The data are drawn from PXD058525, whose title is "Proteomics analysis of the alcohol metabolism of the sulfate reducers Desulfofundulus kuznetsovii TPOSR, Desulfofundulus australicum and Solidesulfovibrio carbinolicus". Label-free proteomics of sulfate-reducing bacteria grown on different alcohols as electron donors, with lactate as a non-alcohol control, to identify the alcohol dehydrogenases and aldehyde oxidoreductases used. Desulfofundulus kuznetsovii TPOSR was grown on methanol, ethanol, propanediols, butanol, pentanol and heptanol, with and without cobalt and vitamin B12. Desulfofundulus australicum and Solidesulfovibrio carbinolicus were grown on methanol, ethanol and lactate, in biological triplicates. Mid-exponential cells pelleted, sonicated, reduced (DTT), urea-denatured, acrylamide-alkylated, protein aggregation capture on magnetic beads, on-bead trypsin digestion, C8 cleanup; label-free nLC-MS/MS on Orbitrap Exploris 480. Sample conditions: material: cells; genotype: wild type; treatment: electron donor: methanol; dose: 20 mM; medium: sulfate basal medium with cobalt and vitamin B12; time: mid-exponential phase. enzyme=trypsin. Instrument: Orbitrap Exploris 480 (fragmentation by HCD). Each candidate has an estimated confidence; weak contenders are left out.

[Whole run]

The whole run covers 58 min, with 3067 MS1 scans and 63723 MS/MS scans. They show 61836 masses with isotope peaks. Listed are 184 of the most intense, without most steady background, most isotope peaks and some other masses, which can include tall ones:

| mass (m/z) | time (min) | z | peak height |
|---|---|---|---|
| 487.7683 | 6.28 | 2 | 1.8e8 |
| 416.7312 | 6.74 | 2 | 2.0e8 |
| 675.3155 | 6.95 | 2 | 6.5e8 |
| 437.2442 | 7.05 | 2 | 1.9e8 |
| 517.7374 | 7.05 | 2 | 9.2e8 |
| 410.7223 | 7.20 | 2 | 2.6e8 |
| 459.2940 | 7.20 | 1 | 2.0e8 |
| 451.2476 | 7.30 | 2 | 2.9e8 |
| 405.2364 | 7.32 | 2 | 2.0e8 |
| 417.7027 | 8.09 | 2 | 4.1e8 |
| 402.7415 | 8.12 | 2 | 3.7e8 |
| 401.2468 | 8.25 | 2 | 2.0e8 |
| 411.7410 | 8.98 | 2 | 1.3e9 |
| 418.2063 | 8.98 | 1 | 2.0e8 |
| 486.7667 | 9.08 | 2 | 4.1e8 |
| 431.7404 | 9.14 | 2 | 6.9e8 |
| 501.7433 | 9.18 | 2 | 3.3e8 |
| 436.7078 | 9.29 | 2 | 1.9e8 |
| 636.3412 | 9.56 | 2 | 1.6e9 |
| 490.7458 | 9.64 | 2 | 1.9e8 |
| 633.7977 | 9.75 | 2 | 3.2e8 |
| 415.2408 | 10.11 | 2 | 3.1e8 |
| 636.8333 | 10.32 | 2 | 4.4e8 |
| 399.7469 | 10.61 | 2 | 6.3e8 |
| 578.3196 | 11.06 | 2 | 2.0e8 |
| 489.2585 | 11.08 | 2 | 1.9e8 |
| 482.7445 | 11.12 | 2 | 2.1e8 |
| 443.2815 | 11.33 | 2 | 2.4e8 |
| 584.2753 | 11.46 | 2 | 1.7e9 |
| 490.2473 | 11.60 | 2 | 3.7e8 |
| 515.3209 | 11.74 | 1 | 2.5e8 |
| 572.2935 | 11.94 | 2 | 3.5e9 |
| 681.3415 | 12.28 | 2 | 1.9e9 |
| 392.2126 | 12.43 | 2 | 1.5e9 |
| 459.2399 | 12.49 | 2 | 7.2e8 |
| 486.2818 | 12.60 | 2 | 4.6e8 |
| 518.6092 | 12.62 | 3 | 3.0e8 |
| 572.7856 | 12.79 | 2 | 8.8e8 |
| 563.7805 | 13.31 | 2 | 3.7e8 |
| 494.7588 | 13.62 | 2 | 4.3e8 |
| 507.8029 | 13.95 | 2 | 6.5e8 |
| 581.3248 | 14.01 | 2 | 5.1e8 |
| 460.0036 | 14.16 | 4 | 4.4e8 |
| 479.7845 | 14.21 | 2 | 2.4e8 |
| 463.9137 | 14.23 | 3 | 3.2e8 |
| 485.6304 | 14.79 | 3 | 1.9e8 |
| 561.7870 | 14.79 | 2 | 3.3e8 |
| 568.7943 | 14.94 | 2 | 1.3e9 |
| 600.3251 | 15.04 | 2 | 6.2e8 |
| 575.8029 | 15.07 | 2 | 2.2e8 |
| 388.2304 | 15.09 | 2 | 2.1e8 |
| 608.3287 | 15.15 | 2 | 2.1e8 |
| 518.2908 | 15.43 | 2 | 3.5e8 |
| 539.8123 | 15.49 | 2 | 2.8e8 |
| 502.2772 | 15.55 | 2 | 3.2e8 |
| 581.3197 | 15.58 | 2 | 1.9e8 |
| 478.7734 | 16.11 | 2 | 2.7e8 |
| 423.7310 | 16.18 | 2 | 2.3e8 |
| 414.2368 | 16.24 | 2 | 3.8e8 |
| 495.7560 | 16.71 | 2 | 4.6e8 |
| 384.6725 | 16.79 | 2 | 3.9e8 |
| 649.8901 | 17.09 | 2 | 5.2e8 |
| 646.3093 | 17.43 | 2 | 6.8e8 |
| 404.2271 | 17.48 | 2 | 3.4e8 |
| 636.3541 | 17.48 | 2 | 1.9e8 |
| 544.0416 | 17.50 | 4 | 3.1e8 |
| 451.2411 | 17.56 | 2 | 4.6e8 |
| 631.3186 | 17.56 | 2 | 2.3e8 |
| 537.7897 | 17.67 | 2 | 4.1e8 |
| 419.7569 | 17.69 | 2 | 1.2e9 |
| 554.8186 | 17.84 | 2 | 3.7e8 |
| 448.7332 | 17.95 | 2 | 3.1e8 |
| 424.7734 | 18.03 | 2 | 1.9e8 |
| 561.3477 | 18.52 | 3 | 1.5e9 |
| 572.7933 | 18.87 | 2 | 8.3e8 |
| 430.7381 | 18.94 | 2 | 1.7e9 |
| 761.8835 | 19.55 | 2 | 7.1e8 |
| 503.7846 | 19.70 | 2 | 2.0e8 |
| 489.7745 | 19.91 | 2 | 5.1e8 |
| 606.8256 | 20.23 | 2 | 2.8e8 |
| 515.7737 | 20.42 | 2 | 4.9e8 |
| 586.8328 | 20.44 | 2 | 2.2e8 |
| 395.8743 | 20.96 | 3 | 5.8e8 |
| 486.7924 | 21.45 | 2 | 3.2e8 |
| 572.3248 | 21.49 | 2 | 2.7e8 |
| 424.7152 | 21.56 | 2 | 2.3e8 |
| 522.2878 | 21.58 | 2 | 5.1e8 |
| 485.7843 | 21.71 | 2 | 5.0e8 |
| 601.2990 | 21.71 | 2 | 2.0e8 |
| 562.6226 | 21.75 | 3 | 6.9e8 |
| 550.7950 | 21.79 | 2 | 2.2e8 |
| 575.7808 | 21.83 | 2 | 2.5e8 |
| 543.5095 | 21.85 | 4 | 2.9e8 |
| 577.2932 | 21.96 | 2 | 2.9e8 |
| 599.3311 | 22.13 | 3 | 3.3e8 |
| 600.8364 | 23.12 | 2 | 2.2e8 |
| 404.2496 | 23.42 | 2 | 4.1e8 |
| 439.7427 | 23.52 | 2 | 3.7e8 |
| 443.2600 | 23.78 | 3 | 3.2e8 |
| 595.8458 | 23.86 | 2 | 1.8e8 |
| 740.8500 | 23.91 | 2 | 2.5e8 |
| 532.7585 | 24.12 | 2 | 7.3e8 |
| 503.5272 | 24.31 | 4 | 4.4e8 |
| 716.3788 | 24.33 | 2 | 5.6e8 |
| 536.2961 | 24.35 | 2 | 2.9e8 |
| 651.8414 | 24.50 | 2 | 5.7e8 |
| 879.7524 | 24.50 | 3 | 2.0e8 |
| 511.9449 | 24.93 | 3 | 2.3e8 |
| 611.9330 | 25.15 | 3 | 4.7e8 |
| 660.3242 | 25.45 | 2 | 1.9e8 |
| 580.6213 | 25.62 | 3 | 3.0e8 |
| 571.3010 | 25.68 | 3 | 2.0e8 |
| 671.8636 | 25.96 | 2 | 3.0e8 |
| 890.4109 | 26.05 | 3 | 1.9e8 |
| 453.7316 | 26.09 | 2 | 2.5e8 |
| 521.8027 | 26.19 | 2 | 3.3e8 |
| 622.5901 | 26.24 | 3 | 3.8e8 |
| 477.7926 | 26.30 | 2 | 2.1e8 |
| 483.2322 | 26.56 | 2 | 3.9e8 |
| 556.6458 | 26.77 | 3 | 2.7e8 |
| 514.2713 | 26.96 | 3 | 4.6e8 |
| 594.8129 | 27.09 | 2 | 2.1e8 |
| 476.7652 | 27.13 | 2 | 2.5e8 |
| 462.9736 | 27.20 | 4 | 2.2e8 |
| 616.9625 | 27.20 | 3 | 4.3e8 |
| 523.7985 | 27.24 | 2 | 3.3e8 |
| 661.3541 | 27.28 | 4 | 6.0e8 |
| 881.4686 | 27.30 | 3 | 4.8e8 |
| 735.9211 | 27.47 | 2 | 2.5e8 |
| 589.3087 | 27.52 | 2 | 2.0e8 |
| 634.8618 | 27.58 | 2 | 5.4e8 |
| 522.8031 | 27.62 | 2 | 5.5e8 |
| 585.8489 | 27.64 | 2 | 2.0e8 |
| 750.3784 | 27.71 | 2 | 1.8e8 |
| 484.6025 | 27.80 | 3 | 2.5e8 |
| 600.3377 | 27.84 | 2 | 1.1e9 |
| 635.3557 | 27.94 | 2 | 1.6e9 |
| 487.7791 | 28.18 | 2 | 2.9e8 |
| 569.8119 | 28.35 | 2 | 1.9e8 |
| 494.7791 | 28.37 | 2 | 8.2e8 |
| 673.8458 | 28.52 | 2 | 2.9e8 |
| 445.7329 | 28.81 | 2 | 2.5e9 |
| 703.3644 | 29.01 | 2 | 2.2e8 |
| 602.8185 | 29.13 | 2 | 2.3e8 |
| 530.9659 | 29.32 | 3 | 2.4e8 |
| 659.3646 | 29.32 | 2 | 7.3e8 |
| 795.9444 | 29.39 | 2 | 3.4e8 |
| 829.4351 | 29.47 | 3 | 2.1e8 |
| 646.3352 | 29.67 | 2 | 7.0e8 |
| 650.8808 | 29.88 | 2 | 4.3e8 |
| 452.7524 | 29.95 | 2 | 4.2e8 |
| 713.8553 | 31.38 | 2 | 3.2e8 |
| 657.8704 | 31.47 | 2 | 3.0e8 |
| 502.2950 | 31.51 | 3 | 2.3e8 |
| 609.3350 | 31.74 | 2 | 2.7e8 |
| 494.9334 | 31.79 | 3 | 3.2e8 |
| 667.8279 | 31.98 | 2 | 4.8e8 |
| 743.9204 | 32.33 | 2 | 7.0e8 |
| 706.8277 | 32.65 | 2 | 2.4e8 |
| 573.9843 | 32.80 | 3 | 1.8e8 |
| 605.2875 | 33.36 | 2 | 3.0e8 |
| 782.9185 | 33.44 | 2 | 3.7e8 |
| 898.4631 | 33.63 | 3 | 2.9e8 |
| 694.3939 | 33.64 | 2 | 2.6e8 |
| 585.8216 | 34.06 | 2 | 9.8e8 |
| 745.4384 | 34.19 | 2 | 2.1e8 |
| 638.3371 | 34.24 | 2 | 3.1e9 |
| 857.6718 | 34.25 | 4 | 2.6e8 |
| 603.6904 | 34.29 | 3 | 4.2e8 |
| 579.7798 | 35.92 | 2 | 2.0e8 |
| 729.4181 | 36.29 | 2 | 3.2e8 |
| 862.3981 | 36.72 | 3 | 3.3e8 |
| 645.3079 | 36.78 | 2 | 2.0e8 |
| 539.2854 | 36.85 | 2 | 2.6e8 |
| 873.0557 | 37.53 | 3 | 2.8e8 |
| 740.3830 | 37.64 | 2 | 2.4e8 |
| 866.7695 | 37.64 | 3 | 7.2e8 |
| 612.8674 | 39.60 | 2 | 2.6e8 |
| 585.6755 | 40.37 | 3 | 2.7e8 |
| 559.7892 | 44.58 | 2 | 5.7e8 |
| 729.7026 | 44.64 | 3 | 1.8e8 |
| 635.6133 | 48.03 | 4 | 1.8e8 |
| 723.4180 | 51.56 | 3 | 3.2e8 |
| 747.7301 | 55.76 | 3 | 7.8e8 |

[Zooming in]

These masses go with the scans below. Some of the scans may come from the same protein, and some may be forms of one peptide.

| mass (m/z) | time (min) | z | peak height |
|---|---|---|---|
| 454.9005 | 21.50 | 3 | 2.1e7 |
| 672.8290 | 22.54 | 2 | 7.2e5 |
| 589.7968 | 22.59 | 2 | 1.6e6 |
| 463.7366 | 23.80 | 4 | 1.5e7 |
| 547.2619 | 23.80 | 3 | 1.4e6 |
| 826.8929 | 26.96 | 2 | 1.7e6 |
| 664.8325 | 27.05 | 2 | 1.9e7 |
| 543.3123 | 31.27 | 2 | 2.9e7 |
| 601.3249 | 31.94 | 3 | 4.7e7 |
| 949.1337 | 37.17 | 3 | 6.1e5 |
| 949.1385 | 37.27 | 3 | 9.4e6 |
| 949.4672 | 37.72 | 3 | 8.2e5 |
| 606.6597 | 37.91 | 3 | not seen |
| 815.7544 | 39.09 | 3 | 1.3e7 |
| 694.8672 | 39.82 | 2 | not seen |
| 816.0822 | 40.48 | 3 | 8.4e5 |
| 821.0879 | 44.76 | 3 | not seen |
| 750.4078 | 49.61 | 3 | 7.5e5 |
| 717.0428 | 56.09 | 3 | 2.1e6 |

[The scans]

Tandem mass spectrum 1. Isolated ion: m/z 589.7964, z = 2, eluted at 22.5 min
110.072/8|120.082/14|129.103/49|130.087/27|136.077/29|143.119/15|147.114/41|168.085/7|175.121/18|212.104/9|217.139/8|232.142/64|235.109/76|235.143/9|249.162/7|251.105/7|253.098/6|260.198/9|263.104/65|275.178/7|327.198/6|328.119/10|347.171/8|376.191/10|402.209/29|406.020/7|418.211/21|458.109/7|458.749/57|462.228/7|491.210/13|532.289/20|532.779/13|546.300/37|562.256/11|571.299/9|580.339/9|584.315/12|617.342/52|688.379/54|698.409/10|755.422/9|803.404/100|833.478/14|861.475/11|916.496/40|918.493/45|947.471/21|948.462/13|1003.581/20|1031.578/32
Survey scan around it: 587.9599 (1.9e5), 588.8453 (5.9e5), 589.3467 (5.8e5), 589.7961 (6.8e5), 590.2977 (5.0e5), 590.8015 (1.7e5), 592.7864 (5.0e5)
Identified fragments: 175.121: y1 | 232.142: y2 | 347.171: y3 | 418.211: y4 | 546.300: y5 | 617.342: y6 | 688.379: y7 | 803.404: y8 | 402.209: y8 2+ | 916.496: y9 | 458.749: y9 2+ | 532.289: y10 2+ | 263.104: b2 | 376.191: b3 | 491.210: b4 | 562.256: b5 | 947.471: b9 | 235.109: a2 | 120.082: imm(F)
Putative peptide: DFLDAAKADGR
Probability correct: 0.99
Other possibilities: none
Protein: Aldo/keto reductase (C3Y92_07475, A0A4P6HKP2, Solidesulfovibrio carbinolicus)

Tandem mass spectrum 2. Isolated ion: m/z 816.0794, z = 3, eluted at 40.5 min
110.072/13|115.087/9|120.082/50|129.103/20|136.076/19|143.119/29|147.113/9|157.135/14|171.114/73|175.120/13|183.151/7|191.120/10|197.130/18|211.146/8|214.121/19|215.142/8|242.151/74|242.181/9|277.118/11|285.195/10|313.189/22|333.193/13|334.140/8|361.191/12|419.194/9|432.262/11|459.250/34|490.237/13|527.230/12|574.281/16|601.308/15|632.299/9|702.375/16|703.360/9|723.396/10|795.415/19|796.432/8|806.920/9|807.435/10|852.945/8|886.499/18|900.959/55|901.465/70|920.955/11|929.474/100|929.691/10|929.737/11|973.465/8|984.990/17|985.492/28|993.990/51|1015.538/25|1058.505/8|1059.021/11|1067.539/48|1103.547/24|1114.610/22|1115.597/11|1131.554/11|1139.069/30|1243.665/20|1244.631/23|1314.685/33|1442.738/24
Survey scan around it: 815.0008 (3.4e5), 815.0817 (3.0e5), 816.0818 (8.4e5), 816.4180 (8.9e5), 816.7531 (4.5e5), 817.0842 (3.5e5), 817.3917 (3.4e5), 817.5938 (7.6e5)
Identified fragments: 175.120: y1 | 459.250: y3 | 574.281: y4 | 702.375: y5 | 886.499: y7 | 1015.538: y8 | 1114.610: y9 | 1243.665: y10 | 1314.685: y11 | 1442.738: y12 | 795.415: y13 2+ | 900.959: y15 2+ | 929.474: y16 2+ | 993.990: y17 2+ | 1067.539: y18 2+ | 171.114: b2 | 242.151: b3 | 313.189: b4 | 920.955: y16-NH3 2+ | 984.990: y17-H2O 2+ | 1058.505: y18-H2O 2+ | 1059.021: y18-NH3 2+ | 985.492: b19-H2O 2+ | 143.119: a2 | 285.195: a4 | 214.121: internal-AAA | 277.118: internal-FE | 334.140: internal-FEG | 361.191: internal-AAAF | 419.194: internal-AAFE | 110.072: imm(H) | 120.082: imm(F) | 901.465: y15 2+ 13C
Putative peptide: VAAAFEGPNFQAEVEALKN[Deamidated]HFR
Probability correct: 0.99
Other possibilities: none
Protein: Aldo/keto reductase (C3Y92_07475, A0A4P6HKP2, Solidesulfovibrio carbinolicus)

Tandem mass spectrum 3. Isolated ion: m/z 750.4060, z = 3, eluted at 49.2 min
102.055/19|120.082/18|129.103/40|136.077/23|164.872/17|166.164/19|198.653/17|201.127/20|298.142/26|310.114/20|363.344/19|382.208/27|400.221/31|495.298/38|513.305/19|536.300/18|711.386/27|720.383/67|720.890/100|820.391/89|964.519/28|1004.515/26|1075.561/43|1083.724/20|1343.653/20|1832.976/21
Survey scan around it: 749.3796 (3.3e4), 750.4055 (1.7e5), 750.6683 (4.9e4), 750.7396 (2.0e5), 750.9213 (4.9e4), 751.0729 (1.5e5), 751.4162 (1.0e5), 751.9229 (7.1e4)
Identified fragments: 820.391: y7 | 1004.515: y9 | 720.383: y14 2+ | 400.221: b5 | 513.305: b6 | 129.103: y1-H2O | 711.386: y14-H2O 2+ | 1832.976: y18-NH3 | 382.208: b5-H2O | 495.298: b6-H2O | 298.142: internal-PEA | 102.055: imm(E) | 720.890: y14 2+ 13C
Putative peptide: GGTLALPEAPPAVAALWDEAATK
Probability correct: 0.90
Other possibilities: none
Protein: Aldo/keto reductase (C3Y92_07475, A0A4P6HKP2, Solidesulfovibrio carbinolicus)

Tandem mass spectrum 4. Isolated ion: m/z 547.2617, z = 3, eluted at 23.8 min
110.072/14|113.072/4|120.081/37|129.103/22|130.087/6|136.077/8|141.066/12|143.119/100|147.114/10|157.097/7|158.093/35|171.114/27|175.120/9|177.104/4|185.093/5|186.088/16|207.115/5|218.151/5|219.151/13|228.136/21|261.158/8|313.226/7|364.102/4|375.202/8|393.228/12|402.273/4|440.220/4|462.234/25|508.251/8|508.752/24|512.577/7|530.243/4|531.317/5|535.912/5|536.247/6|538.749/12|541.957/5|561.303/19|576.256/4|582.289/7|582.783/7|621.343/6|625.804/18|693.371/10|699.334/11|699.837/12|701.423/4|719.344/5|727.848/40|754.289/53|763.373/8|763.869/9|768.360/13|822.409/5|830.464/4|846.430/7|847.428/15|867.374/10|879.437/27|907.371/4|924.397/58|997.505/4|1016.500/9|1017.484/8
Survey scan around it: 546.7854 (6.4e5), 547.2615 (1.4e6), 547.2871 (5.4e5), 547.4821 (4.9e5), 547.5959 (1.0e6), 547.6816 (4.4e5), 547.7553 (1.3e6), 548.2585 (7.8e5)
Identified fragments: 175.120: y1 | 393.228: y3 | 508.251: y4 | 693.371: y6 | 822.409: y7 | 879.437: y8 | 440.220: y8 2+ | 1016.500: y9 | 508.752: y9 2+ | 582.289: y10 2+ | 625.804: y11 2+ | 699.334: y12 2+ | 727.848: y13 2+ | 763.373: y14 2+ | 186.088: b2 | 719.344: y13-NH3 2+ | 158.093: a2 | 462.234: internal-KDFA | 110.072: imm(H) | 120.081: imm(F) | 699.837: y12 2+ 13C | 763.869: y14 2+ 13C
Putative peptide: NAGFSFHGEGKDFAR
Probability correct: 0.99
Other possibilities: none
Protein: Aldo/keto reductase (C3Y92_07475, A0A4P6HKP2, Solidesulfovibrio carbinolicus)

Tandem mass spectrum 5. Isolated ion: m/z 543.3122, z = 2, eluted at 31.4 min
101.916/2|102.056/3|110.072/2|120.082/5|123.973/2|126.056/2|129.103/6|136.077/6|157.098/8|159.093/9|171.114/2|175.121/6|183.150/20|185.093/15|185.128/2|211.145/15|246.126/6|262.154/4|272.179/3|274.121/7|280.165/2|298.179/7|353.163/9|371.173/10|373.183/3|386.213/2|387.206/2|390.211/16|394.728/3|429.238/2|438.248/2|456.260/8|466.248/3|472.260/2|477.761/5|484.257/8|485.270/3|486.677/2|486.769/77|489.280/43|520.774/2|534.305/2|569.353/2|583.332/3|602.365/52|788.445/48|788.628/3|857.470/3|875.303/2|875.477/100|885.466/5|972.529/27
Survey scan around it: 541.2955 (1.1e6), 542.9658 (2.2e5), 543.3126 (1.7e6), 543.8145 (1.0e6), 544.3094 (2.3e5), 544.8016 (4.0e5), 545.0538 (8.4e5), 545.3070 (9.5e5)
Identified fragments: 175.121: y1 | 262.154: y2 | 390.211: y3 | 489.280: y4 | 602.365: y5 | 788.445: y6 | 394.728: y6 2+ | 875.477: y7 | 972.529: y8 | 486.769: y8 2+ | 211.145: b2 | 298.179: b3 | 484.257: b4 | 373.183: y3-NH3 | 386.213: y6-NH3 2+ | 857.470: y7-H2O | 429.238: y7-H2O 2+ | 477.761: y8-H2O 2+ | 280.165: b3-H2O | 466.248: b4-H2O | 183.150: a2 | 456.260: a4 | 534.305: precursor-H2O 2+ | 157.098: internal-PS-CO | 185.093: internal-PS | 246.126: internal-SW-CO | 274.121: internal-SW | 353.163: internal-PSW-H2O | 371.173: internal-PSW | 387.206: internal-SWL | 159.093: imm(W)
Putative peptide: LPSWLVQSR
Probability correct: 0.99
Other possibilities: none
Protein: Aldo/keto reductase (C3Y92_07475, A0A4P6HKP2, Solidesulfovibrio carbinolicus)

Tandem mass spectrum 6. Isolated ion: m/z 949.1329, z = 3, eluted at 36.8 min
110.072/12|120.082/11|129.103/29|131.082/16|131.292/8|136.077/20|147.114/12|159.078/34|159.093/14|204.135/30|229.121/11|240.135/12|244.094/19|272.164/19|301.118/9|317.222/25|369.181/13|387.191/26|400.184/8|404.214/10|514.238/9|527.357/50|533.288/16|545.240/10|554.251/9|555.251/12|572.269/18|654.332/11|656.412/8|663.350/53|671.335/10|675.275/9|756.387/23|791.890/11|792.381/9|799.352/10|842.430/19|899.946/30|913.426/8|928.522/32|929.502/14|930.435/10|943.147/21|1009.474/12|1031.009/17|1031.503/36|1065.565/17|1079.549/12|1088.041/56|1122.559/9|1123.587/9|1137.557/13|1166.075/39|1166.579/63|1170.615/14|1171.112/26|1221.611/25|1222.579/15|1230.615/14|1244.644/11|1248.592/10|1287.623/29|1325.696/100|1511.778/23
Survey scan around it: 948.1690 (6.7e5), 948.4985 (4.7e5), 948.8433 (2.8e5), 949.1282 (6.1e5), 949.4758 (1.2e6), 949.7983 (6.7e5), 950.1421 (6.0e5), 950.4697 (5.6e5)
Identified fragments: 147.114: y1 | 204.135: y2 | 317.222: y3 | 527.357: y5 | 928.522: y10 | 1065.565: y11 | 533.288: y11 2+ | 1325.696: y13 | 663.350: y13 2+ | 1511.778: y14 | 756.387: y14 2+ | 791.890: y15 2+ | 842.430: y16 2+ | 899.946: y17 2+ | 1031.009: y19 2+ | 1088.041: y20 2+ | 1137.557: y21 2+ | 1166.075: y22 2+ | 1287.623: y24 2+ | 159.078: b2 | 272.164: b3 | 387.191: b4 | 572.269: b6 | 671.335: b7 | 129.103: y1-H2O | 654.332: y13-H2O 2+ | 1221.611: y23-NH3 2+ | 369.181: b4-H2O | 554.251: b6-H2O | 555.251: b6-NH3 | 930.435: b9-H2O | 131.082: a2 | 229.121: internal-ID | 244.094: internal-DQ | 301.118: internal-DQG | 400.184: internal-DQGV | 110.072: imm(H) | 136.077: imm(Y) | 159.093: imm(W) | 1031.503: y19 2+ 13C | 1166.579: y22 2+ 13C
Putative peptide: SAIDQGVNYVDTAWPYHGGASEPLLGK
Probability correct: 0.99
Other possibilities: none
Protein: Aldo/keto reductase (C3Y92_07475, A0A4P6HKP2, Solidesulfovibrio carbinolicus)

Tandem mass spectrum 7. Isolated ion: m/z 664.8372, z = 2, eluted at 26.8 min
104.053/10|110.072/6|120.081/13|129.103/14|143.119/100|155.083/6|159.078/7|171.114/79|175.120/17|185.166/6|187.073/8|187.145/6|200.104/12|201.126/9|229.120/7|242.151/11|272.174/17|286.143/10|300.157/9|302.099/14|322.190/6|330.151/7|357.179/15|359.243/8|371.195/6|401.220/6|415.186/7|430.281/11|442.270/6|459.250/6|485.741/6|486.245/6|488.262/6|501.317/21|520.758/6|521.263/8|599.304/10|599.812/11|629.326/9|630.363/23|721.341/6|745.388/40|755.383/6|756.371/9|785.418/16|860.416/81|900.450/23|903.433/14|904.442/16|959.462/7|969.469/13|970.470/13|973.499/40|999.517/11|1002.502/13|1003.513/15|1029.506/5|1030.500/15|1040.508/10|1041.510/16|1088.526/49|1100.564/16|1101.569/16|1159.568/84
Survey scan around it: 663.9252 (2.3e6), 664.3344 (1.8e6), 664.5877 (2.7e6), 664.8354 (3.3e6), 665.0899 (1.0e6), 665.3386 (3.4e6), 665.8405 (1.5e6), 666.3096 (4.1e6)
Identified fragments: 175.120: y1 | 272.174: y2 | 401.220: y3 | 629.326: y5 | 785.418: y7 | 900.450: y8 | 999.517: y9 | 1100.564: y10 | 599.304: y11 2+ | 330.151: b3 | 104.053: imm(M)
Putative peptide: MPTVDGVIDEPR
Probability correct: 0.90
Other possibilities: none
Protein: Aldo/keto reductase (C3Y92_07475, A0A4P6HKP2, Solidesulfovibrio carbinolicus)
Probable second peptide in the scan: LAGQRDDFVVLDADVAGGTGTHHFR (4+, m/z 664.34): 242.151: b3 | 322.190: y2 | 459.250: y3 | 756.371: b7 | 903.433: b8 | 969.469: y9 | 1002.502: b9 | 1040.508: y10 | 1101.569: b10

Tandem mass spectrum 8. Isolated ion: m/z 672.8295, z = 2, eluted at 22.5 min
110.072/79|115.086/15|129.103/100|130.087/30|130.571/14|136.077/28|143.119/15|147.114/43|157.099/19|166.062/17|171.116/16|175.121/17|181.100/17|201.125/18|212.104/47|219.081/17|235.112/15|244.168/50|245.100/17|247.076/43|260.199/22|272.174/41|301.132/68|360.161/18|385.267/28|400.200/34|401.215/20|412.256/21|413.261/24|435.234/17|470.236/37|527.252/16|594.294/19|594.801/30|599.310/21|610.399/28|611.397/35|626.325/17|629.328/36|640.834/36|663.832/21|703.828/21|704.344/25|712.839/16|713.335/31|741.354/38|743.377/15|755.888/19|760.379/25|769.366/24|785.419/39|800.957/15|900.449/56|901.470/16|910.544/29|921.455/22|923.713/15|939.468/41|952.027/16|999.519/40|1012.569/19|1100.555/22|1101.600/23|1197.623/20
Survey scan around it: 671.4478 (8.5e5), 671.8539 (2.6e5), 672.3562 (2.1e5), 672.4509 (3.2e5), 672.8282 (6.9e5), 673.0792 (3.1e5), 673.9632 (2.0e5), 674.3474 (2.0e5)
Compared with scan 7, the neutral mass is about 15.98 Da heavier. The peaks in common include that scan's y2, y3, y5, y7, y8, y9, y10 and y11 2+.
Identified fragments: 175.121: y1 | 272.174: y2 | 401.215: y3 | 629.328: y5 | 785.419: y7 | 900.449: y8 | 999.519: y9 | 1100.555: y10 | 1197.623: y11 | 599.310: y11 2+ | 245.100: b2 | 181.100: b2-CH4SO | 640.834: precursor-CH4SO 2+ | 663.832: precursor-H2O 2+
Putative peptide: M[Oxidation]PTVDGVIDEPR
Probability correct: 0.99
Other possibilities: none
Protein: Aldo/keto reductase (C3Y92_07475, A0A4P6HKP2, Solidesulfovibrio carbinolicus)

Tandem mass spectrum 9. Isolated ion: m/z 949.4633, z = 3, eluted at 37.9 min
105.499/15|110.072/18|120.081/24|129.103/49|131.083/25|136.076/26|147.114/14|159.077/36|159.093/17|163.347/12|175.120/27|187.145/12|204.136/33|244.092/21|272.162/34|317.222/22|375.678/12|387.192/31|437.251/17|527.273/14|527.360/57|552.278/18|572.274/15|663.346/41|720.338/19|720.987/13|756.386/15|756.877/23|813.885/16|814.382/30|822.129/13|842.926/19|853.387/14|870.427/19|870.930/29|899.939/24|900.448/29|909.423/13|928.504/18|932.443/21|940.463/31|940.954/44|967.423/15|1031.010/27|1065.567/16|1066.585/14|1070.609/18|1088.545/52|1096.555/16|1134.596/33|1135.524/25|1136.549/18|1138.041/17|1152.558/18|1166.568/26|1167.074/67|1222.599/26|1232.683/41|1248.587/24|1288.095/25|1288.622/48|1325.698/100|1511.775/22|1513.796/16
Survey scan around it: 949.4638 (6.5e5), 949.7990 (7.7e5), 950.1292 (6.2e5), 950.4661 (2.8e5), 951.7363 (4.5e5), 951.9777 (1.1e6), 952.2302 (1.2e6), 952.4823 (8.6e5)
Against scan 6, this peptide measures about 0.99 Da heavier. Recurring here: that scan's y10, y11, y13, y13 2+, y14, y14 2+, y17 2+ and y19 2+. Shifted by that mass, divided by the ion's charge: that scan's y20 2+ to 1088.545, y21 2+ to 1138.041, y22 2+ to 1166.568, y24 2+ to 1288.095.
Identified fragments: 147.114: y1 | 204.136: y2 | 317.222: y3 | 527.360: y5 | 928.504: y10 | 1065.567: y11 | 1325.698: y13 | 663.346: y13 2+ | 1511.775: y14 | 756.386: y14 2+ | 899.939: y17 2+ | 1031.010: y19 2+ | 1088.545: y20 2+ | 1138.041: y21 2+ | 1166.568: y22 2+ | 1288.095: y24 2+ | 159.077: b2 | 272.162: b3 | 387.192: b4 | 572.274: b6 | 129.103: y1-H2O | 940.463: y18-H2O 2+ | 940.954: y18-NH3 2+ | 131.083: a2 | 244.092: internal-DQ | 110.072: imm(H) | 136.076: imm(Y) | 159.093: imm(W) | 900.448: y17 2+ 13C | 1167.074: y22 2+ 13C
Putative peptide: SAIDQGVN[Deamidated]YVDTAWPYHGGASEPLLGK
Probability correct: 0.95
Other possibilities: none
Protein: Aldo/keto reductase (C3Y92_07475, A0A4P6HKP2, Solidesulfovibrio carbinolicus)

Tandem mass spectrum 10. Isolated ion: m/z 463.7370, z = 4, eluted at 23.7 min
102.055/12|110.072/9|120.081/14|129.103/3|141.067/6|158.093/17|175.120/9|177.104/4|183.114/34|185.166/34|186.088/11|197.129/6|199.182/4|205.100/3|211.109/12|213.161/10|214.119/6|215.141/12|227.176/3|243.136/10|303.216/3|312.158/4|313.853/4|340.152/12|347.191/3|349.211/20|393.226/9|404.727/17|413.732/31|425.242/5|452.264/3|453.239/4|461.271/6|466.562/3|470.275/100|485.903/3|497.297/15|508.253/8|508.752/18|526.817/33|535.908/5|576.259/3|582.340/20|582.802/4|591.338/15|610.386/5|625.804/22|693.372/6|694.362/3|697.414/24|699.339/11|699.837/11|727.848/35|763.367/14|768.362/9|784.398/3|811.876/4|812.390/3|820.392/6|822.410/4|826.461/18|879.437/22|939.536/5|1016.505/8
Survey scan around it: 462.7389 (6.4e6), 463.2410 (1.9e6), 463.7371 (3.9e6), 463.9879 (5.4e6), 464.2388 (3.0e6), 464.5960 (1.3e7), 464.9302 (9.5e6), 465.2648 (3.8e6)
Relative to scan 4, the neutral mass is about 212.16 Da heavier. The two peak together, so the shorter may have broken off the longer in the ion source. Recurring here: scan 4's y7, y8, y9, y9 2+, y11 2+, y12 2+, y13 2+ and y14 2+.
Identified fragments: 175.120: y1 | 393.226: y3 | 508.253: y4 | 693.372: y6 | 347.191: y6 2+ | 822.410: y7 | 879.437: y8 | 1016.505: y9 | 508.752: y9 2+ | 625.804: y11 2+ | 699.339: y12 2+ | 466.562: y12 3+ | 727.848: y13 2+ | 763.367: y14 2+ | 820.392: y15 2+ | 213.161: b2 | 158.093: y1-NH3 | 811.876: y15-NH3 2+ | 185.166: a2 | 102.055: imm(E) | 110.072: imm(H) | 120.081: imm(F) | 699.837: y12 2+ 13C
Putative peptide: IVNAGFSFHGEGKDFAR
Probability correct: 0.99
Other possibilities: none
Protein: Aldo/keto reductase (C3Y92_07475, A0A4P6HKP2, Solidesulfovibrio carbinolicus)

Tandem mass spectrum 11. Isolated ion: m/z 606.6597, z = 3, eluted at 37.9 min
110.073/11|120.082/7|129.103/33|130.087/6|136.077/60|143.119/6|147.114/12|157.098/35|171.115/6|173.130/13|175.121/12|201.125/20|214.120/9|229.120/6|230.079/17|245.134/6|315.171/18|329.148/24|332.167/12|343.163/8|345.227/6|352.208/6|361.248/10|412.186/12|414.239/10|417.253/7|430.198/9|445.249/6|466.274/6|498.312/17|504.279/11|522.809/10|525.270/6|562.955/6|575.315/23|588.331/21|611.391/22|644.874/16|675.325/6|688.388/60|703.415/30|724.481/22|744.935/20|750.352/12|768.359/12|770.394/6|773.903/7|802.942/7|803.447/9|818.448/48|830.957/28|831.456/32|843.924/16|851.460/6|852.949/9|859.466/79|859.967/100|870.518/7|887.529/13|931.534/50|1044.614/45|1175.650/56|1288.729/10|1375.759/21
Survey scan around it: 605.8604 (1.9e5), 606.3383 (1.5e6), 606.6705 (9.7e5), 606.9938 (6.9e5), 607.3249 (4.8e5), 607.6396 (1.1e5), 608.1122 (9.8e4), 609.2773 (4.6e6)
Identified fragments: 147.114: y1 | 361.248: y3 | 498.312: y4 | 611.391: y5 | 724.481: y6 | 887.529: y7 | 773.903: y12 2+ | 852.949: y14 2+ | 171.115: b2 | 768.359: b7 | 129.103: y1-H2O | 130.087: y1-NH3 | 870.518: y7-NH3 | 843.924: y14-H2O 2+ | 750.352: b7-H2O | 143.119: a2 | 110.073: imm(H) | 136.077: imm(Y)
Putative peptide: LGTDH[Oxidation]IDYYLLHTLK
Probability correct: 0.70
Other possibilities: none
Protein: Aldo/keto reductase (C3Y92_07475, A0A4P6HKP2, Solidesulfovibrio carbinolicus), if the peptide is right

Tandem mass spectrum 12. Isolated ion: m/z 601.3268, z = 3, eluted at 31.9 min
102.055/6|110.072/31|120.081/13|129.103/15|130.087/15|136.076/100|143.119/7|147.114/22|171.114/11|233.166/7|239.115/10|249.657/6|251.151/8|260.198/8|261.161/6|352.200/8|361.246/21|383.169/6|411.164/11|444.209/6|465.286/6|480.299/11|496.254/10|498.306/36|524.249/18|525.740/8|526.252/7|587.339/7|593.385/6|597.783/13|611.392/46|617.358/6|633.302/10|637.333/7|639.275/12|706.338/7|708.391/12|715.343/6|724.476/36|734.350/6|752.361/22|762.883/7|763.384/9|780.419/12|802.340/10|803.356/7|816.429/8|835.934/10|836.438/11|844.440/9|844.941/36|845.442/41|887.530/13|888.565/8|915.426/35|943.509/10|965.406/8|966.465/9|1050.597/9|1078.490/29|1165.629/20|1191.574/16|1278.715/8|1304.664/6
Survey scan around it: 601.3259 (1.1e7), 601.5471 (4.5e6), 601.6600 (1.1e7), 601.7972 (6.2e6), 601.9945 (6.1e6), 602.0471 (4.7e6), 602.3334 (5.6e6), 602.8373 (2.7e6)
Identified fragments: 147.114: y1 | 260.198: y2 | 361.246: y3 | 498.306: y4 | 249.657: y4 2+ | 611.392: y5 | 724.476: y6 | 1050.597: y8 | 1165.629: y9 | 1278.715: y10 | 708.391: y11 2+ | 816.429: y13 2+ | 844.941: y14 2+ | 171.114: b2 | 524.249: b5 | 637.333: b6 | 752.361: b7 | 915.426: b8 | 1078.490: b9 | 1191.574: b10 | 1304.664: b11 | 129.103: y1-H2O | 130.087: y1-NH3 | 480.299: y4-H2O | 593.385: y5-H2O | 835.934: y14-H2O 2+ | 734.350: b7-H2O | 762.883: b13-H2O 2+ | 143.119: a2 | 496.254: a5 | 239.115: internal-HT | 251.151: internal-HI | 352.200: internal-LHT | 411.164: internal-GTDH | 465.286: internal-LLHT | 110.072: imm(H) | 136.076: imm(Y) | 763.384: b13-H2O 2+ 13C | 836.438: y14-H2O 2+ 13C | 845.442: y14 2+ 13C
Putative peptide: LGTDHIDYYLLHTLK
Probability correct: 0.99
Other possibilities: none
Protein: Aldo/keto reductase (C3Y92_07475, A0A4P6HKP2, Solidesulfovibrio carbinolicus)

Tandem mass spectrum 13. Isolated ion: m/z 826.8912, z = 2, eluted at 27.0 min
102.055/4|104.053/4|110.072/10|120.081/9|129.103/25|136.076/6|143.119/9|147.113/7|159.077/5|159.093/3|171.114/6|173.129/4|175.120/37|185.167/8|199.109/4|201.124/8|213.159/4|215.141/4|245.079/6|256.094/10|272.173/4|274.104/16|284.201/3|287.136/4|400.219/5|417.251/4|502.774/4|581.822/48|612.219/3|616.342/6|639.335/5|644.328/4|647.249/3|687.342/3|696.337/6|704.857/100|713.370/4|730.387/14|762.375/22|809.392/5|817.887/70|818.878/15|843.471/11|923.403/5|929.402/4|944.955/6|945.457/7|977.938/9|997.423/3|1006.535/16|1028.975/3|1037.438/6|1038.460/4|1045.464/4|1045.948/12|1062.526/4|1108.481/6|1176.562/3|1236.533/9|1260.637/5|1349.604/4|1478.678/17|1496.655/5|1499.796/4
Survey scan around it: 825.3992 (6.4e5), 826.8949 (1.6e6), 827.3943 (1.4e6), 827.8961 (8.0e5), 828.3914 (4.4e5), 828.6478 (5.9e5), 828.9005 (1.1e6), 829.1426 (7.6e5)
Identified fragments: 175.120: y1 | 417.251: y3 | 616.342: y5 | 730.387: y6 | 843.471: y7 | 1006.535: y8 | 581.822: y9 2+ | 639.335: y10 2+ | 704.857: y11 2+ | 762.375: y12 2+ | 245.079: b2 | 647.249: b5 | 923.403: b7 | 1037.438: b8 | 1108.481: b9 | 1236.533: b10 | 1349.604: b11 | 1478.678: b12 | 287.136: y2-NH3 | 400.219: y3-NH3 | 713.370: y6-NH3 | 1260.637: y10-NH3 | 696.337: y11-NH3 2+ | 102.055: a1 | 817.887: precursor-H2O 2+ | 104.053: imm(M) | 136.076: imm(Y)
Putative peptide: EDMDRYLNAQLER
Probability correct: 0.99
Other possibilities: none
Protein: Aldo/keto reductase (C3Y92_07475, A0A4P6HKP2, Solidesulfovibrio carbinolicus)

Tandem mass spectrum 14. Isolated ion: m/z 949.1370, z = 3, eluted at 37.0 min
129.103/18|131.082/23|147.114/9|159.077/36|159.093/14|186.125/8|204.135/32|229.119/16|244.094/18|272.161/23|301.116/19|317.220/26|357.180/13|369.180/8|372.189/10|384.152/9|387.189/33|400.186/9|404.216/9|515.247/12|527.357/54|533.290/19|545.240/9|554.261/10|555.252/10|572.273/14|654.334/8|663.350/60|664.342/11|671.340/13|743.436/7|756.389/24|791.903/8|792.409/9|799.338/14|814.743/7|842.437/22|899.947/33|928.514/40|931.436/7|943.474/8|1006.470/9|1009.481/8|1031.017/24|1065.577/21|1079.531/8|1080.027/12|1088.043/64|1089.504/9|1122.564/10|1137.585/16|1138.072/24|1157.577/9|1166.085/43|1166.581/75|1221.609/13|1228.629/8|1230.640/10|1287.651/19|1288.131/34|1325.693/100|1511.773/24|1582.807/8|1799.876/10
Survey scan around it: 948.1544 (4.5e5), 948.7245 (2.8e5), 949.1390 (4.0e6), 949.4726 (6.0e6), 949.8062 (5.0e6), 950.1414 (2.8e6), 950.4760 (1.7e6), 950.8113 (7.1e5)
The same precursor as scan 6 and at about the same time. Recurring here: that scan's y14, y14 2+, y15 2+, y16 2+, y17 2+, y19 2+, y20 2+ and y22 2+.
Identified fragments: 147.114: y1 | 204.135: y2 | 317.220: y3 | 527.357: y5 | 743.436: y7 | 928.514: y10 | 1065.577: y11 | 533.290: y11 2+ | 1228.629: y12 | 1325.693: y13 | 663.350: y13 2+ | 1511.773: y14 | 756.389: y14 2+ | 1582.807: y15 | 791.903: y15 2+ | 842.437: y16 2+ | 899.947: y17 2+ | 1031.017: y19 2+ | 1088.043: y20 2+ | 1166.085: y22 2+ | 159.077: b2 | 272.161: b3 | 387.189: b4 | 515.247: b5 | 572.273: b6 | 671.340: b7 | 129.103: y1-H2O | 186.125: y2-H2O | 1079.531: y20-NH3 2+ | 1157.577: y22-NH3 2+ | 1221.609: y23-NH3 2+ | 369.180: b4-H2O | 554.261: b6-H2O | 555.252: b6-NH3 | 131.082: a2 | 943.474: precursor-NH3 3+ | 229.119: internal-ID | 244.094: internal-DQ | 301.116: internal-DQG | 357.180: internal-IDQ | 400.186: internal-DQGV | 159.093: imm(W) | 792.409: y15 2+ 13C | 1080.027: y20-NH3 2+ 13C | 1166.581: y22 2+ 13C
Putative peptide: SAIDQGVNYVDTAWPYHGGASEPLLGK
Probability correct: 0.99
Other possibilities: none
Protein: Aldo/keto reductase (C3Y92_07475, A0A4P6HKP2, Solidesulfovibrio carbinolicus)

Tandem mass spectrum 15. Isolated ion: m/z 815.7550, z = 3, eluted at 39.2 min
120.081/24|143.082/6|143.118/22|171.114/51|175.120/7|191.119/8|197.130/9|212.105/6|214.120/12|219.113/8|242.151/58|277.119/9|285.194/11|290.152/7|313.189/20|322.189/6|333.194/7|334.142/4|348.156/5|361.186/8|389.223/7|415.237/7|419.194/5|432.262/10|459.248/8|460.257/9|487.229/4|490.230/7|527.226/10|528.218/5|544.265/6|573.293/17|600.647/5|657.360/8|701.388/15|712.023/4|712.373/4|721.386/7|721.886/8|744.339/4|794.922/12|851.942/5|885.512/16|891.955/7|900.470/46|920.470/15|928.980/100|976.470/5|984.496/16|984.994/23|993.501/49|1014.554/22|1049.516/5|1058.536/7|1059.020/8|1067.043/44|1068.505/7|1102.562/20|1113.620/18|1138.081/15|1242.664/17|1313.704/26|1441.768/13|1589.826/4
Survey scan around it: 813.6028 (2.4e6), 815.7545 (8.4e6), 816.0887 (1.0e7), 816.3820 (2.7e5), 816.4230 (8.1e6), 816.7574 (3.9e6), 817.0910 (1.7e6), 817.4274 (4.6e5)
Relative to scan 2, this peptide measures about 0.97 Da lighter. Shared peaks include that scan's b2, b3, b4, y1 and y3. Shifted by that mass: that scan's y5 to 701.388, y7 to 885.512, y8 to 1014.554, y9 to 1113.620, y11 to 1313.704.
Identified fragments: 175.120: y1 | 322.189: y2 | 459.248: y3 | 573.293: y4 | 701.388: y5 | 885.512: y7 | 1014.554: y8 | 1113.620: y9 | 1242.664: y10 | 1313.704: y11 | 657.360: y11 2+ | 1441.768: y12 | 721.386: y12 2+ | 794.922: y13 2+ | 851.942: y14 2+ | 900.470: y15 2+ | 928.980: y16 2+ | 993.501: y17 2+ | 1067.043: y18 2+ | 1102.562: y19 2+ | 1138.081: y20 2+ | 171.114: b2 | 242.151: b3 | 313.189: b4 | 460.257: b5 | 712.373: y12-H2O 2+ | 891.955: y15-NH3 2+ | 920.470: y16-NH3 2+ | 984.496: y17-H2O 2+ | 984.994: b19-H2O 2+ | 143.118: a2 | 285.194: a4 | 432.262: a5 | 143.082: internal-AA | 191.119: internal-AF-CO | 212.105: internal-PN | 214.120: internal-AAA | 219.113: internal-AF | 277.119: internal-FE | 290.152: internal-AAF | 334.142: internal-FEG | 348.156: internal-AFE | 419.194: internal-AAFE | 120.081: imm(F) | 721.886: y12 2+ 13C
Putative peptide: VAAAFEGPNFQAEVEALKNHFR
Probability correct: 0.99
Other possibilities: none
Protein: Aldo/keto reductase (C3Y92_07475, A0A4P6HKP2, Solidesulfovibrio carbinolicus)

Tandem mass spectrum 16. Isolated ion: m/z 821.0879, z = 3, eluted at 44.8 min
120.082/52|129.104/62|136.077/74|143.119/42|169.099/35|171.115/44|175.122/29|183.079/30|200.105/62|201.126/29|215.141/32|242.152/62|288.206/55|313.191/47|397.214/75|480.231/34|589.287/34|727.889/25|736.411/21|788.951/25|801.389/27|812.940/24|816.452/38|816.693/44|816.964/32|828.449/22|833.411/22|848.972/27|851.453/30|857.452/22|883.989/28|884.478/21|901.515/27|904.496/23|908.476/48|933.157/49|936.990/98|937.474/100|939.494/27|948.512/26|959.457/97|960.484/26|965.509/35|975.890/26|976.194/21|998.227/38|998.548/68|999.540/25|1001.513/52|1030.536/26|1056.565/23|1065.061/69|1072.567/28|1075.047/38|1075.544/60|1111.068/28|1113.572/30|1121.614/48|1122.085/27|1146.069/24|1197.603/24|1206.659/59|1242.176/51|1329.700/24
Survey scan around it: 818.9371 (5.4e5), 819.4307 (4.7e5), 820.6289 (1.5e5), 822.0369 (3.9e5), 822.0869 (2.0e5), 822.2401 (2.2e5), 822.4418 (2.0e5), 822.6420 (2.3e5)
Identified fragments: 175.122: y1 | 589.287: y4 | 901.515: y7 | 1030.536: y8 | 1329.700: y11 | 908.476: y15 2+ | 1001.513: y17 2+ | 1075.047: y18 2+ | 1146.069: y20 2+ | 171.115: b2 | 242.152: b3 | 313.191: b4 | 936.990: b18 2+ | 884.478: y7-NH3 | 143.119: a2 | 120.082: imm(F) | 1075.544: y18 2+ 13C
Putative peptide: VAAAFEGPNFQAEVEALKNH[Oxidation]FR
Probability correct: 0.40
Other possibilities: none
Protein: Aldo/keto reductase (C3Y92_07475, A0A4P6HKP2, Solidesulfovibrio carbinolicus), if the peptide is right

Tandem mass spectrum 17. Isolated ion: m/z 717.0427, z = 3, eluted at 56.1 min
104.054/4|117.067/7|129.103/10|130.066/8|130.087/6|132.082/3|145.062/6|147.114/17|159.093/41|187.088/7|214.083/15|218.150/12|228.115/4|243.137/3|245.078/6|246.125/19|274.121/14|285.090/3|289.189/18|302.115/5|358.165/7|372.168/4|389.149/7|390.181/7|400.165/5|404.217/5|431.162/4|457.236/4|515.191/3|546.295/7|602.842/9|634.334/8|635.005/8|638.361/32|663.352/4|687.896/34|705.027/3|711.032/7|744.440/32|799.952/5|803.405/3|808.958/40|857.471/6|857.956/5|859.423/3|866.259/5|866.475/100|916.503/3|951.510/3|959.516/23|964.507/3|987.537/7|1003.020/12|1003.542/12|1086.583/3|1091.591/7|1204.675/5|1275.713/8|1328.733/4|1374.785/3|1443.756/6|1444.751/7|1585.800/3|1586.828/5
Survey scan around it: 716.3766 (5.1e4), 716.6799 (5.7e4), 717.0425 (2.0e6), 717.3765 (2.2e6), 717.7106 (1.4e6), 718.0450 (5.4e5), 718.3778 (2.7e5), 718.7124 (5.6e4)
Identified fragments: 147.114: y1 | 218.150: y2 | 289.189: y3 | 404.217: y4 | 1091.591: y10 | 546.295: y10 2+ | 1204.675: y11 | 602.842: y11 2+ | 1275.713: y12 | 638.361: y12 2+ | 1374.785: y13 | 687.896: y13 2+ | 744.440: y14 2+ | 808.958: y15 2+ | 866.475: y16 2+ | 959.516: y17 2+ | 145.062: b2 | 129.103: y1-H2O | 130.087: y1-NH3 | 799.952: y15-H2O 2+ | 857.471: y16-H2O 2+ | 857.956: y16-NH3 2+ | 214.083: b3-H2O | 400.165: b4-H2O | 515.191: b5-H2O | 117.067: a2 | 711.032: precursor-H2O 3+ | 243.137: internal-EL | 245.078: internal-DE | 246.125: internal-SW-CO | 274.121: internal-SW | 302.115: internal-WD | 358.165: internal-DEL | 389.149: internal-SWD | 431.162: internal-WDE | 457.236: internal-DELV | 159.093: imm(W)
Putative peptide: GSSWDELVALGVRDFLDAAK
Probability correct: 0.99
Other possibilities: none
Protein: Aldo/keto reductase (C3Y92_07475, A0A4P6HKP2, Solidesulfovibrio carbinolicus)

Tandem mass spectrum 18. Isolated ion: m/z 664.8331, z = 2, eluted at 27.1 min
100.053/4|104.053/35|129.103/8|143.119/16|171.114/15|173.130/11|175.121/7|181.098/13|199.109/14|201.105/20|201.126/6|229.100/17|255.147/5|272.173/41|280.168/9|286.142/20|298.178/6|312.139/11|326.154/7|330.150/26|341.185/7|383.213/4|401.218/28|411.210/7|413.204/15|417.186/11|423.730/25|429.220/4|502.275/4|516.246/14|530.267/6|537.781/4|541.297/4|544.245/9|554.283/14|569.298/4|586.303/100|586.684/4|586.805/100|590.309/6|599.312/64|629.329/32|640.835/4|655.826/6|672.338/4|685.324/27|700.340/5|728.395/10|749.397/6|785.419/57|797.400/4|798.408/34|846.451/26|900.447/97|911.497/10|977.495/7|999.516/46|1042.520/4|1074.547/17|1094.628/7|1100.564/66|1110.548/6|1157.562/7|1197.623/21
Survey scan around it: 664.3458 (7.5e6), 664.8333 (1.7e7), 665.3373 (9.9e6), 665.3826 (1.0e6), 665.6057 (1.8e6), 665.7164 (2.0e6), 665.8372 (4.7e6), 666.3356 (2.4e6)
The same precursor as scan 7 and at about the same time. Shared peaks include scan 7's y2, y3, y5, y7, y8, y9, y10 and y11 2+.
Identified fragments: 175.121: y1 | 272.173: y2 | 401.218: y3 | 516.246: y4 | 629.329: y5 | 728.395: y6 | 785.419: y7 | 900.447: y8 | 999.516: y9 | 1100.564: y10 | 1197.623: y11 | 599.312: y11 2+ | 229.100: b2 | 330.150: b3 | 429.220: b4 | 544.245: b5 | 700.340: b7 | 255.147: y2-NH3 | 383.213: y3-H2O | 590.309: y11-H2O 2+ | 312.139: b3-H2O | 411.210: b4-H2O | 201.105: a2 | 672.338: a7 | 655.826: precursor-H2O 2+ | 171.114: internal-PT-CO | 173.130: internal-TV-CO | 181.098: internal-PT-H2O | 199.109: internal-PT | 201.126: internal-TV | 280.168: internal-PTV-H2O | 298.178: internal-PTV | 413.204: internal-PTVD | 569.298: internal-PTVDGV | 104.053: imm(M)
Putative peptide: MPTVDGVIDEPR
Probability correct: 0.99
Other possibilities: none
Protein: Aldo/keto reductase (C3Y92_07475, A0A4P6HKP2, Solidesulfovibrio carbinolicus)

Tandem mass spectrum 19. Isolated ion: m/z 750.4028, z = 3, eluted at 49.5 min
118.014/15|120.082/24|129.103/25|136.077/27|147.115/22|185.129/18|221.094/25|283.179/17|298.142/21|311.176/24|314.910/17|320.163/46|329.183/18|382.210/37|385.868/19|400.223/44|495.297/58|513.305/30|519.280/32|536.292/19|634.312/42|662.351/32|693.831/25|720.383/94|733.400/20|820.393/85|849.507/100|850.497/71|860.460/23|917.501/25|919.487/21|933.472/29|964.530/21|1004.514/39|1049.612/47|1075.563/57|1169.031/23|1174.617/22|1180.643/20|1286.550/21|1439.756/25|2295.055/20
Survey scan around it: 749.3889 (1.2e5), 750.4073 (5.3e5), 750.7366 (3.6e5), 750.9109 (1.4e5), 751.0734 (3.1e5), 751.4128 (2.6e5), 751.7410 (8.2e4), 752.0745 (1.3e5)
Same precursor as scan 3 and at about the same time. Recurring here: that scan's b5, b6, y7, y9 and y14 2+.
Identified fragments: 147.115: y1 | 519.280: y5 | 634.312: y6 | 820.393: y7 | 933.472: y8 | 1004.514: y9 | 1174.617: y11 | 1439.756: y14 | 720.383: y14 2+ | 329.183: b4 | 400.223: b5 | 513.305: b6 | 129.103: y1-H2O | 311.176: b4-H2O | 382.210: b5-H2O | 495.297: b6-H2O | 185.129: internal-LA | 298.142: internal-PEA
Putative peptide: GGTLALPEAPPAVAALWDEAATK
Probability correct: 0.99
Other possibilities: none
Protein: Aldo/keto reductase (C3Y92_07475, A0A4P6HKP2, Solidesulfovibrio carbinolicus)

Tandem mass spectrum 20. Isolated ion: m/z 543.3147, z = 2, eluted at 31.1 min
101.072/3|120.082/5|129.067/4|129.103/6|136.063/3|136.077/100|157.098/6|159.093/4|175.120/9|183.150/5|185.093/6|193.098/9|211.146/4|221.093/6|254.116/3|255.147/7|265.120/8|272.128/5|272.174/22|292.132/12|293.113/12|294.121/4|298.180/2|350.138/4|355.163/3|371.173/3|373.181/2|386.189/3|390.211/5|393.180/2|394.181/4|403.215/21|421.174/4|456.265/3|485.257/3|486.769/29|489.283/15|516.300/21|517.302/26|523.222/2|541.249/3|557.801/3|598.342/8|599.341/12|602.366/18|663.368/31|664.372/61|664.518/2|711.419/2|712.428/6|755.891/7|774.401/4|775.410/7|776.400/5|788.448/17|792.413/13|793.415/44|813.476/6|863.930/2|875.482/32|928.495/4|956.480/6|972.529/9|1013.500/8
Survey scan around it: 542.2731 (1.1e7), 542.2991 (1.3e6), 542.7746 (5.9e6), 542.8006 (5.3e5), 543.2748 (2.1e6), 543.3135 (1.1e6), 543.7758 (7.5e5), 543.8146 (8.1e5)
Same precursor as scan 5 and at about the same time. Recurring here: that scan's y1, y3, y4, y5, y6, y7, y8 and y8 2+.
Identified fragments: 175.120: y1 | 390.211: y3 | 489.283: y4 | 602.366: y5 | 788.448: y6 | 875.482: y7 | 972.529: y8 | 486.769: y8 2+ | 211.146: b2 | 298.180: b3 | 373.181: y3-NH3 | 183.150: a2 | 371.173: internal-PSW | 101.072: imm(Q) | 159.093: imm(W)
Putative peptide: LPSWLVQSR
Probability correct: 0.99
Other possibilities: none
Protein: Aldo/keto reductase (C3Y92_07475, A0A4P6HKP2, Solidesulfovibrio carbinolicus)
Probable second peptide in the scan: AGYEFIMPR (2+, m/z 542.27): 129.067: b2 | 272.174: y2 | 292.132: b3 | 403.215: y3 | 421.174: b4 | 516.300: y4 | 663.368: y5 | 792.413: y6

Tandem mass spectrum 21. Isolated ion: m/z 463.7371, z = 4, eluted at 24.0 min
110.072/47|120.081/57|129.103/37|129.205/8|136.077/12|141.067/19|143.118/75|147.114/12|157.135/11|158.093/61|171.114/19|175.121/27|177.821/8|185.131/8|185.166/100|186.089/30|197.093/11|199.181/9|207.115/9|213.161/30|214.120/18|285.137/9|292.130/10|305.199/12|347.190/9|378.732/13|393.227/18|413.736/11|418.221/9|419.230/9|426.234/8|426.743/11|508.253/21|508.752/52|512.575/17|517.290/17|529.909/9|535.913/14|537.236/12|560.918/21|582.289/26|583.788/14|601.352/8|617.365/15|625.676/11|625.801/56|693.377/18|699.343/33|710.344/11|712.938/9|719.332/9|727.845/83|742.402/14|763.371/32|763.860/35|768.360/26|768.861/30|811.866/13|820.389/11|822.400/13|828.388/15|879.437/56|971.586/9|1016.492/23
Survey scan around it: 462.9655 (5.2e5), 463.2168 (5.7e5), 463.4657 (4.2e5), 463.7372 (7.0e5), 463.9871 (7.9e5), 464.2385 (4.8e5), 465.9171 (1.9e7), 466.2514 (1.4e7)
The same precursor as scan 10 and at about the same time. Shared peaks include scan 10's y8, y9, y9 2+, y11 2+, y12 2+, y13 2+, y14 2+ and y15 2+.
Identified fragments: 175.121: y1 | 393.227: y3 | 508.253: y4 | 693.377: y6 | 347.190: y6 2+ | 879.437: y8 | 1016.492: y9 | 508.752: y9 2+ | 582.289: y10 2+ | 625.801: y11 2+ | 699.343: y12 2+ | 727.845: y13 2+ | 763.371: y14 2+ | 820.389: y15 2+ | 213.161: b2 | 158.093: y1-NH3 | 719.332: y13-NH3 2+ | 811.866: y15-NH3 2+ | 185.166: a2 | 186.089: internal-NA | 214.120: internal-VN | 285.137: internal-FH | 292.130: internal-GFS | 110.072: imm(H) | 120.081: imm(F)
Putative peptide: IVNAGFSFHGEGKDFAR
Probability correct: 0.99
Other possibilities: none
Protein: Aldo/keto reductase (C3Y92_07475, A0A4P6HKP2, Solidesulfovibrio carbinolicus)

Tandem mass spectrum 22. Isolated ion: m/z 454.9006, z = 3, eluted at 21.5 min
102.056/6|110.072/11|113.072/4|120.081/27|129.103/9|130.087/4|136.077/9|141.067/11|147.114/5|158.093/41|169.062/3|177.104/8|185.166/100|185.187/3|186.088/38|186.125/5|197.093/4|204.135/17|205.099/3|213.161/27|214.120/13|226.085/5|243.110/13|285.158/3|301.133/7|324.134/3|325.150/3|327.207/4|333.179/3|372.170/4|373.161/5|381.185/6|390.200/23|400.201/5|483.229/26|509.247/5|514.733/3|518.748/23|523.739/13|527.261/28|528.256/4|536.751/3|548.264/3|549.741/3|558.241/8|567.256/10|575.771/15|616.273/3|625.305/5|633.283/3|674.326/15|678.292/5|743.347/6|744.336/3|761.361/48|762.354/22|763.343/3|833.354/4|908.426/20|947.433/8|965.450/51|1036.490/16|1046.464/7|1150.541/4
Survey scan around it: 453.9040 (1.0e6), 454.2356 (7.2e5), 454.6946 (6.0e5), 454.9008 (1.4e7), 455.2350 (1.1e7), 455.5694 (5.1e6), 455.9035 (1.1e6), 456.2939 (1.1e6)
Against scan 10, the neutral mass is about 489.24 Da lighter. Shared peaks include scan 10's b2. Moved by the same mass, divided by the ion's charge: scan 10's y6 to 204.135 (y2 here), y7 to 333.179 (y3 here), y8 to 390.200 (y4 here), y9 to 527.261 (y5 here), y11 2+ to 381.185 (y7 2+ here).
Identified fragments: 147.114: y1 | 204.135: y2 | 333.179: y3 | 390.200: y4 | 527.261: y5 | 674.326: y6 | 761.361: y7 | 381.185: y7 2+ | 908.426: y8 | 965.450: y9 | 483.229: y9 2+ | 1036.490: y10 | 518.748: y10 2+ | 1150.541: y11 | 575.771: y11 2+ | 625.305: y12 2+ | 213.161: b2 | 327.207: b3 | 129.103: y1-H2O | 130.087: y1-NH3 | 186.125: y2-H2O | 509.247: y5-H2O | 743.347: y7-H2O | 744.336: y7-NH3 | 567.256: y11-NH3 2+ | 185.166: a2 | 158.093: internal-NA-CO | 177.104: internal-GF-CO | 186.088: internal-NA | 205.099: internal-GF | 214.120: internal-VN | 243.110: internal-NAG | 285.158: internal-VNA | 324.134: internal-HGE | 372.170: internal-SFH | 102.056: imm(E) | 110.072: imm(H) | 120.081: imm(F)
Putative peptide: IVNAGFSFHGEGK
Probability correct: 0.99
Other possibilities: none
Protein: Aldo/keto reductase (C3Y92_07475, A0A4P6HKP2, Solidesulfovibrio carbinolicus)

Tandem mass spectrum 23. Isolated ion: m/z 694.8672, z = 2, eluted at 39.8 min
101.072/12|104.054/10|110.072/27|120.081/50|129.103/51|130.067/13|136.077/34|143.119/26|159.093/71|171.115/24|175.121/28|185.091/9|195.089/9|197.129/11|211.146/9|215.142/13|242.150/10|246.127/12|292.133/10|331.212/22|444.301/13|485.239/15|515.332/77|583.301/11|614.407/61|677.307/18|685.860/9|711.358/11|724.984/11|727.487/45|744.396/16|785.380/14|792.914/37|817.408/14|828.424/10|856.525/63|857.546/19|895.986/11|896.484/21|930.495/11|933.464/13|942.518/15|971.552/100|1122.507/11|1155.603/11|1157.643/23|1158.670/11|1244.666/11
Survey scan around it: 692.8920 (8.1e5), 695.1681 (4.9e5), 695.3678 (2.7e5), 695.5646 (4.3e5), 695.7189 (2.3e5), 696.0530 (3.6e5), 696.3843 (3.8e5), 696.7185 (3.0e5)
Against scan 17, this peptide measures about 760.39 Da lighter. Moved by the same mass: that scan's y10 to 331.212 (y3 here), y11 to 444.301 (y4 here), y12 to 515.332 (y5 here), y13 to 614.407 (y6 here).
Identified fragments: 175.121: y1 | 331.212: y3 | 444.301: y4 | 515.332: y5 | 614.407: y6 | 727.487: y7 | 856.525: y8 | 971.552: y9 | 1157.643: y10 | 1244.666: y11 | 685.860: precursor-H2O 2+ | 143.119: internal-VA-CO | 171.115: internal-VA | 242.150: internal-ALG | 159.093: imm(W)
Putative peptide: GSSWDELVALGVR
Probability correct: 0.99
Other possibilities: none
Protein: Aldo/keto reductase (C3Y92_07475, A0A4P6HKP2, Solidesulfovibrio carbinolicus)

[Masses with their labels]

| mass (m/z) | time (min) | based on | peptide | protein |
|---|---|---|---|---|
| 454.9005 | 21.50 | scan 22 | IVNAGFSFHGEGK | Aldo/keto reductase (A0A4P6HKP2) |
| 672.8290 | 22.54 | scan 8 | M[Oxidation]PTVDGVIDEPR | Aldo/keto reductase (A0A4P6HKP2) |
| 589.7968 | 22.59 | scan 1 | DFLDAAKADGR | Aldo/keto reductase (A0A4P6HKP2) |
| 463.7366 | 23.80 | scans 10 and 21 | IVNAGFSFHGEGKDFAR | Aldo/keto reductase (A0A4P6HKP2) |
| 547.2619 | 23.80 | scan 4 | NAGFSFHGEGKDFAR | Aldo/keto reductase (A0A4P6HKP2) |
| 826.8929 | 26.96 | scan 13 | EDMDRYLNAQLER | Aldo/keto reductase (A0A4P6HKP2) |
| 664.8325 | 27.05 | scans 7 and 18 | MPTVDGVIDEPR | Aldo/keto reductase (A0A4P6HKP2) |
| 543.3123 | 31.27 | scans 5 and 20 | LPSWLVQSR | Aldo/keto reductase (A0A4P6HKP2) |
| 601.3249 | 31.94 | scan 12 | LGTDHIDYYLLHTLK | Aldo/keto reductase (A0A4P6HKP2) |
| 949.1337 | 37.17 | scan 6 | SAIDQGVNYVDTAWPYHGGASEPLLGK | Aldo/keto reductase (A0A4P6HKP2) |
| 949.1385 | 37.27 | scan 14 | SAIDQGVNYVDTAWPYHGGASEPLLGK | Aldo/keto reductase (A0A4P6HKP2) |
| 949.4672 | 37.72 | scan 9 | SAIDQGVN[Deamidated]YVDTAWPYHGGASEPLLGK | Aldo/keto reductase (A0A4P6HKP2) |
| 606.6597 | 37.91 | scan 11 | LGTDH[Oxidation]IDYYLLHTLK (uncertain) | Aldo/keto reductase (A0A4P6HKP2), if the peptide is right |
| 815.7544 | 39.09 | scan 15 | VAAAFEGPNFQAEVEALKNHFR | Aldo/keto reductase (A0A4P6HKP2) |
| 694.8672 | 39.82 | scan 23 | GSSWDELVALGVR | Aldo/keto reductase (A0A4P6HKP2) |
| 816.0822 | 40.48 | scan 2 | VAAAFEGPNFQAEVEALKN[Deamidated]HFR | Aldo/keto reductase (A0A4P6HKP2) |
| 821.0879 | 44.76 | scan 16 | VAAAFEGPNFQAEVEALKNH[Oxidation]FR (only a guess) | Aldo/keto reductase (A0A4P6HKP2), if the peptide is right |
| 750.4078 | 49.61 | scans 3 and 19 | GGTLALPEAPPAVAALWDEAATK | Aldo/keto reductase (A0A4P6HKP2) |
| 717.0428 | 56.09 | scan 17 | GSSWDELVALGVRDFLDAAK | Aldo/keto reductase (A0A4P6HKP2) |

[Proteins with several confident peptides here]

- Scans 1, 2, 3, 4, 5, 6, 7, 8, 9, 10, 12, 13, 14, 15, 17, 18, 19, 20, 21, 22 and 23: 13 peptides of Aldo/keto reductase (C3Y92_07475, A0A4P6HKP2, Solidesulfovibrio carbinolicus). These scans cover residues 23-34, 41-67, 83-160, 206-228 and 376-397 of its 401 residues. Scans 11 and 16 may belong here too.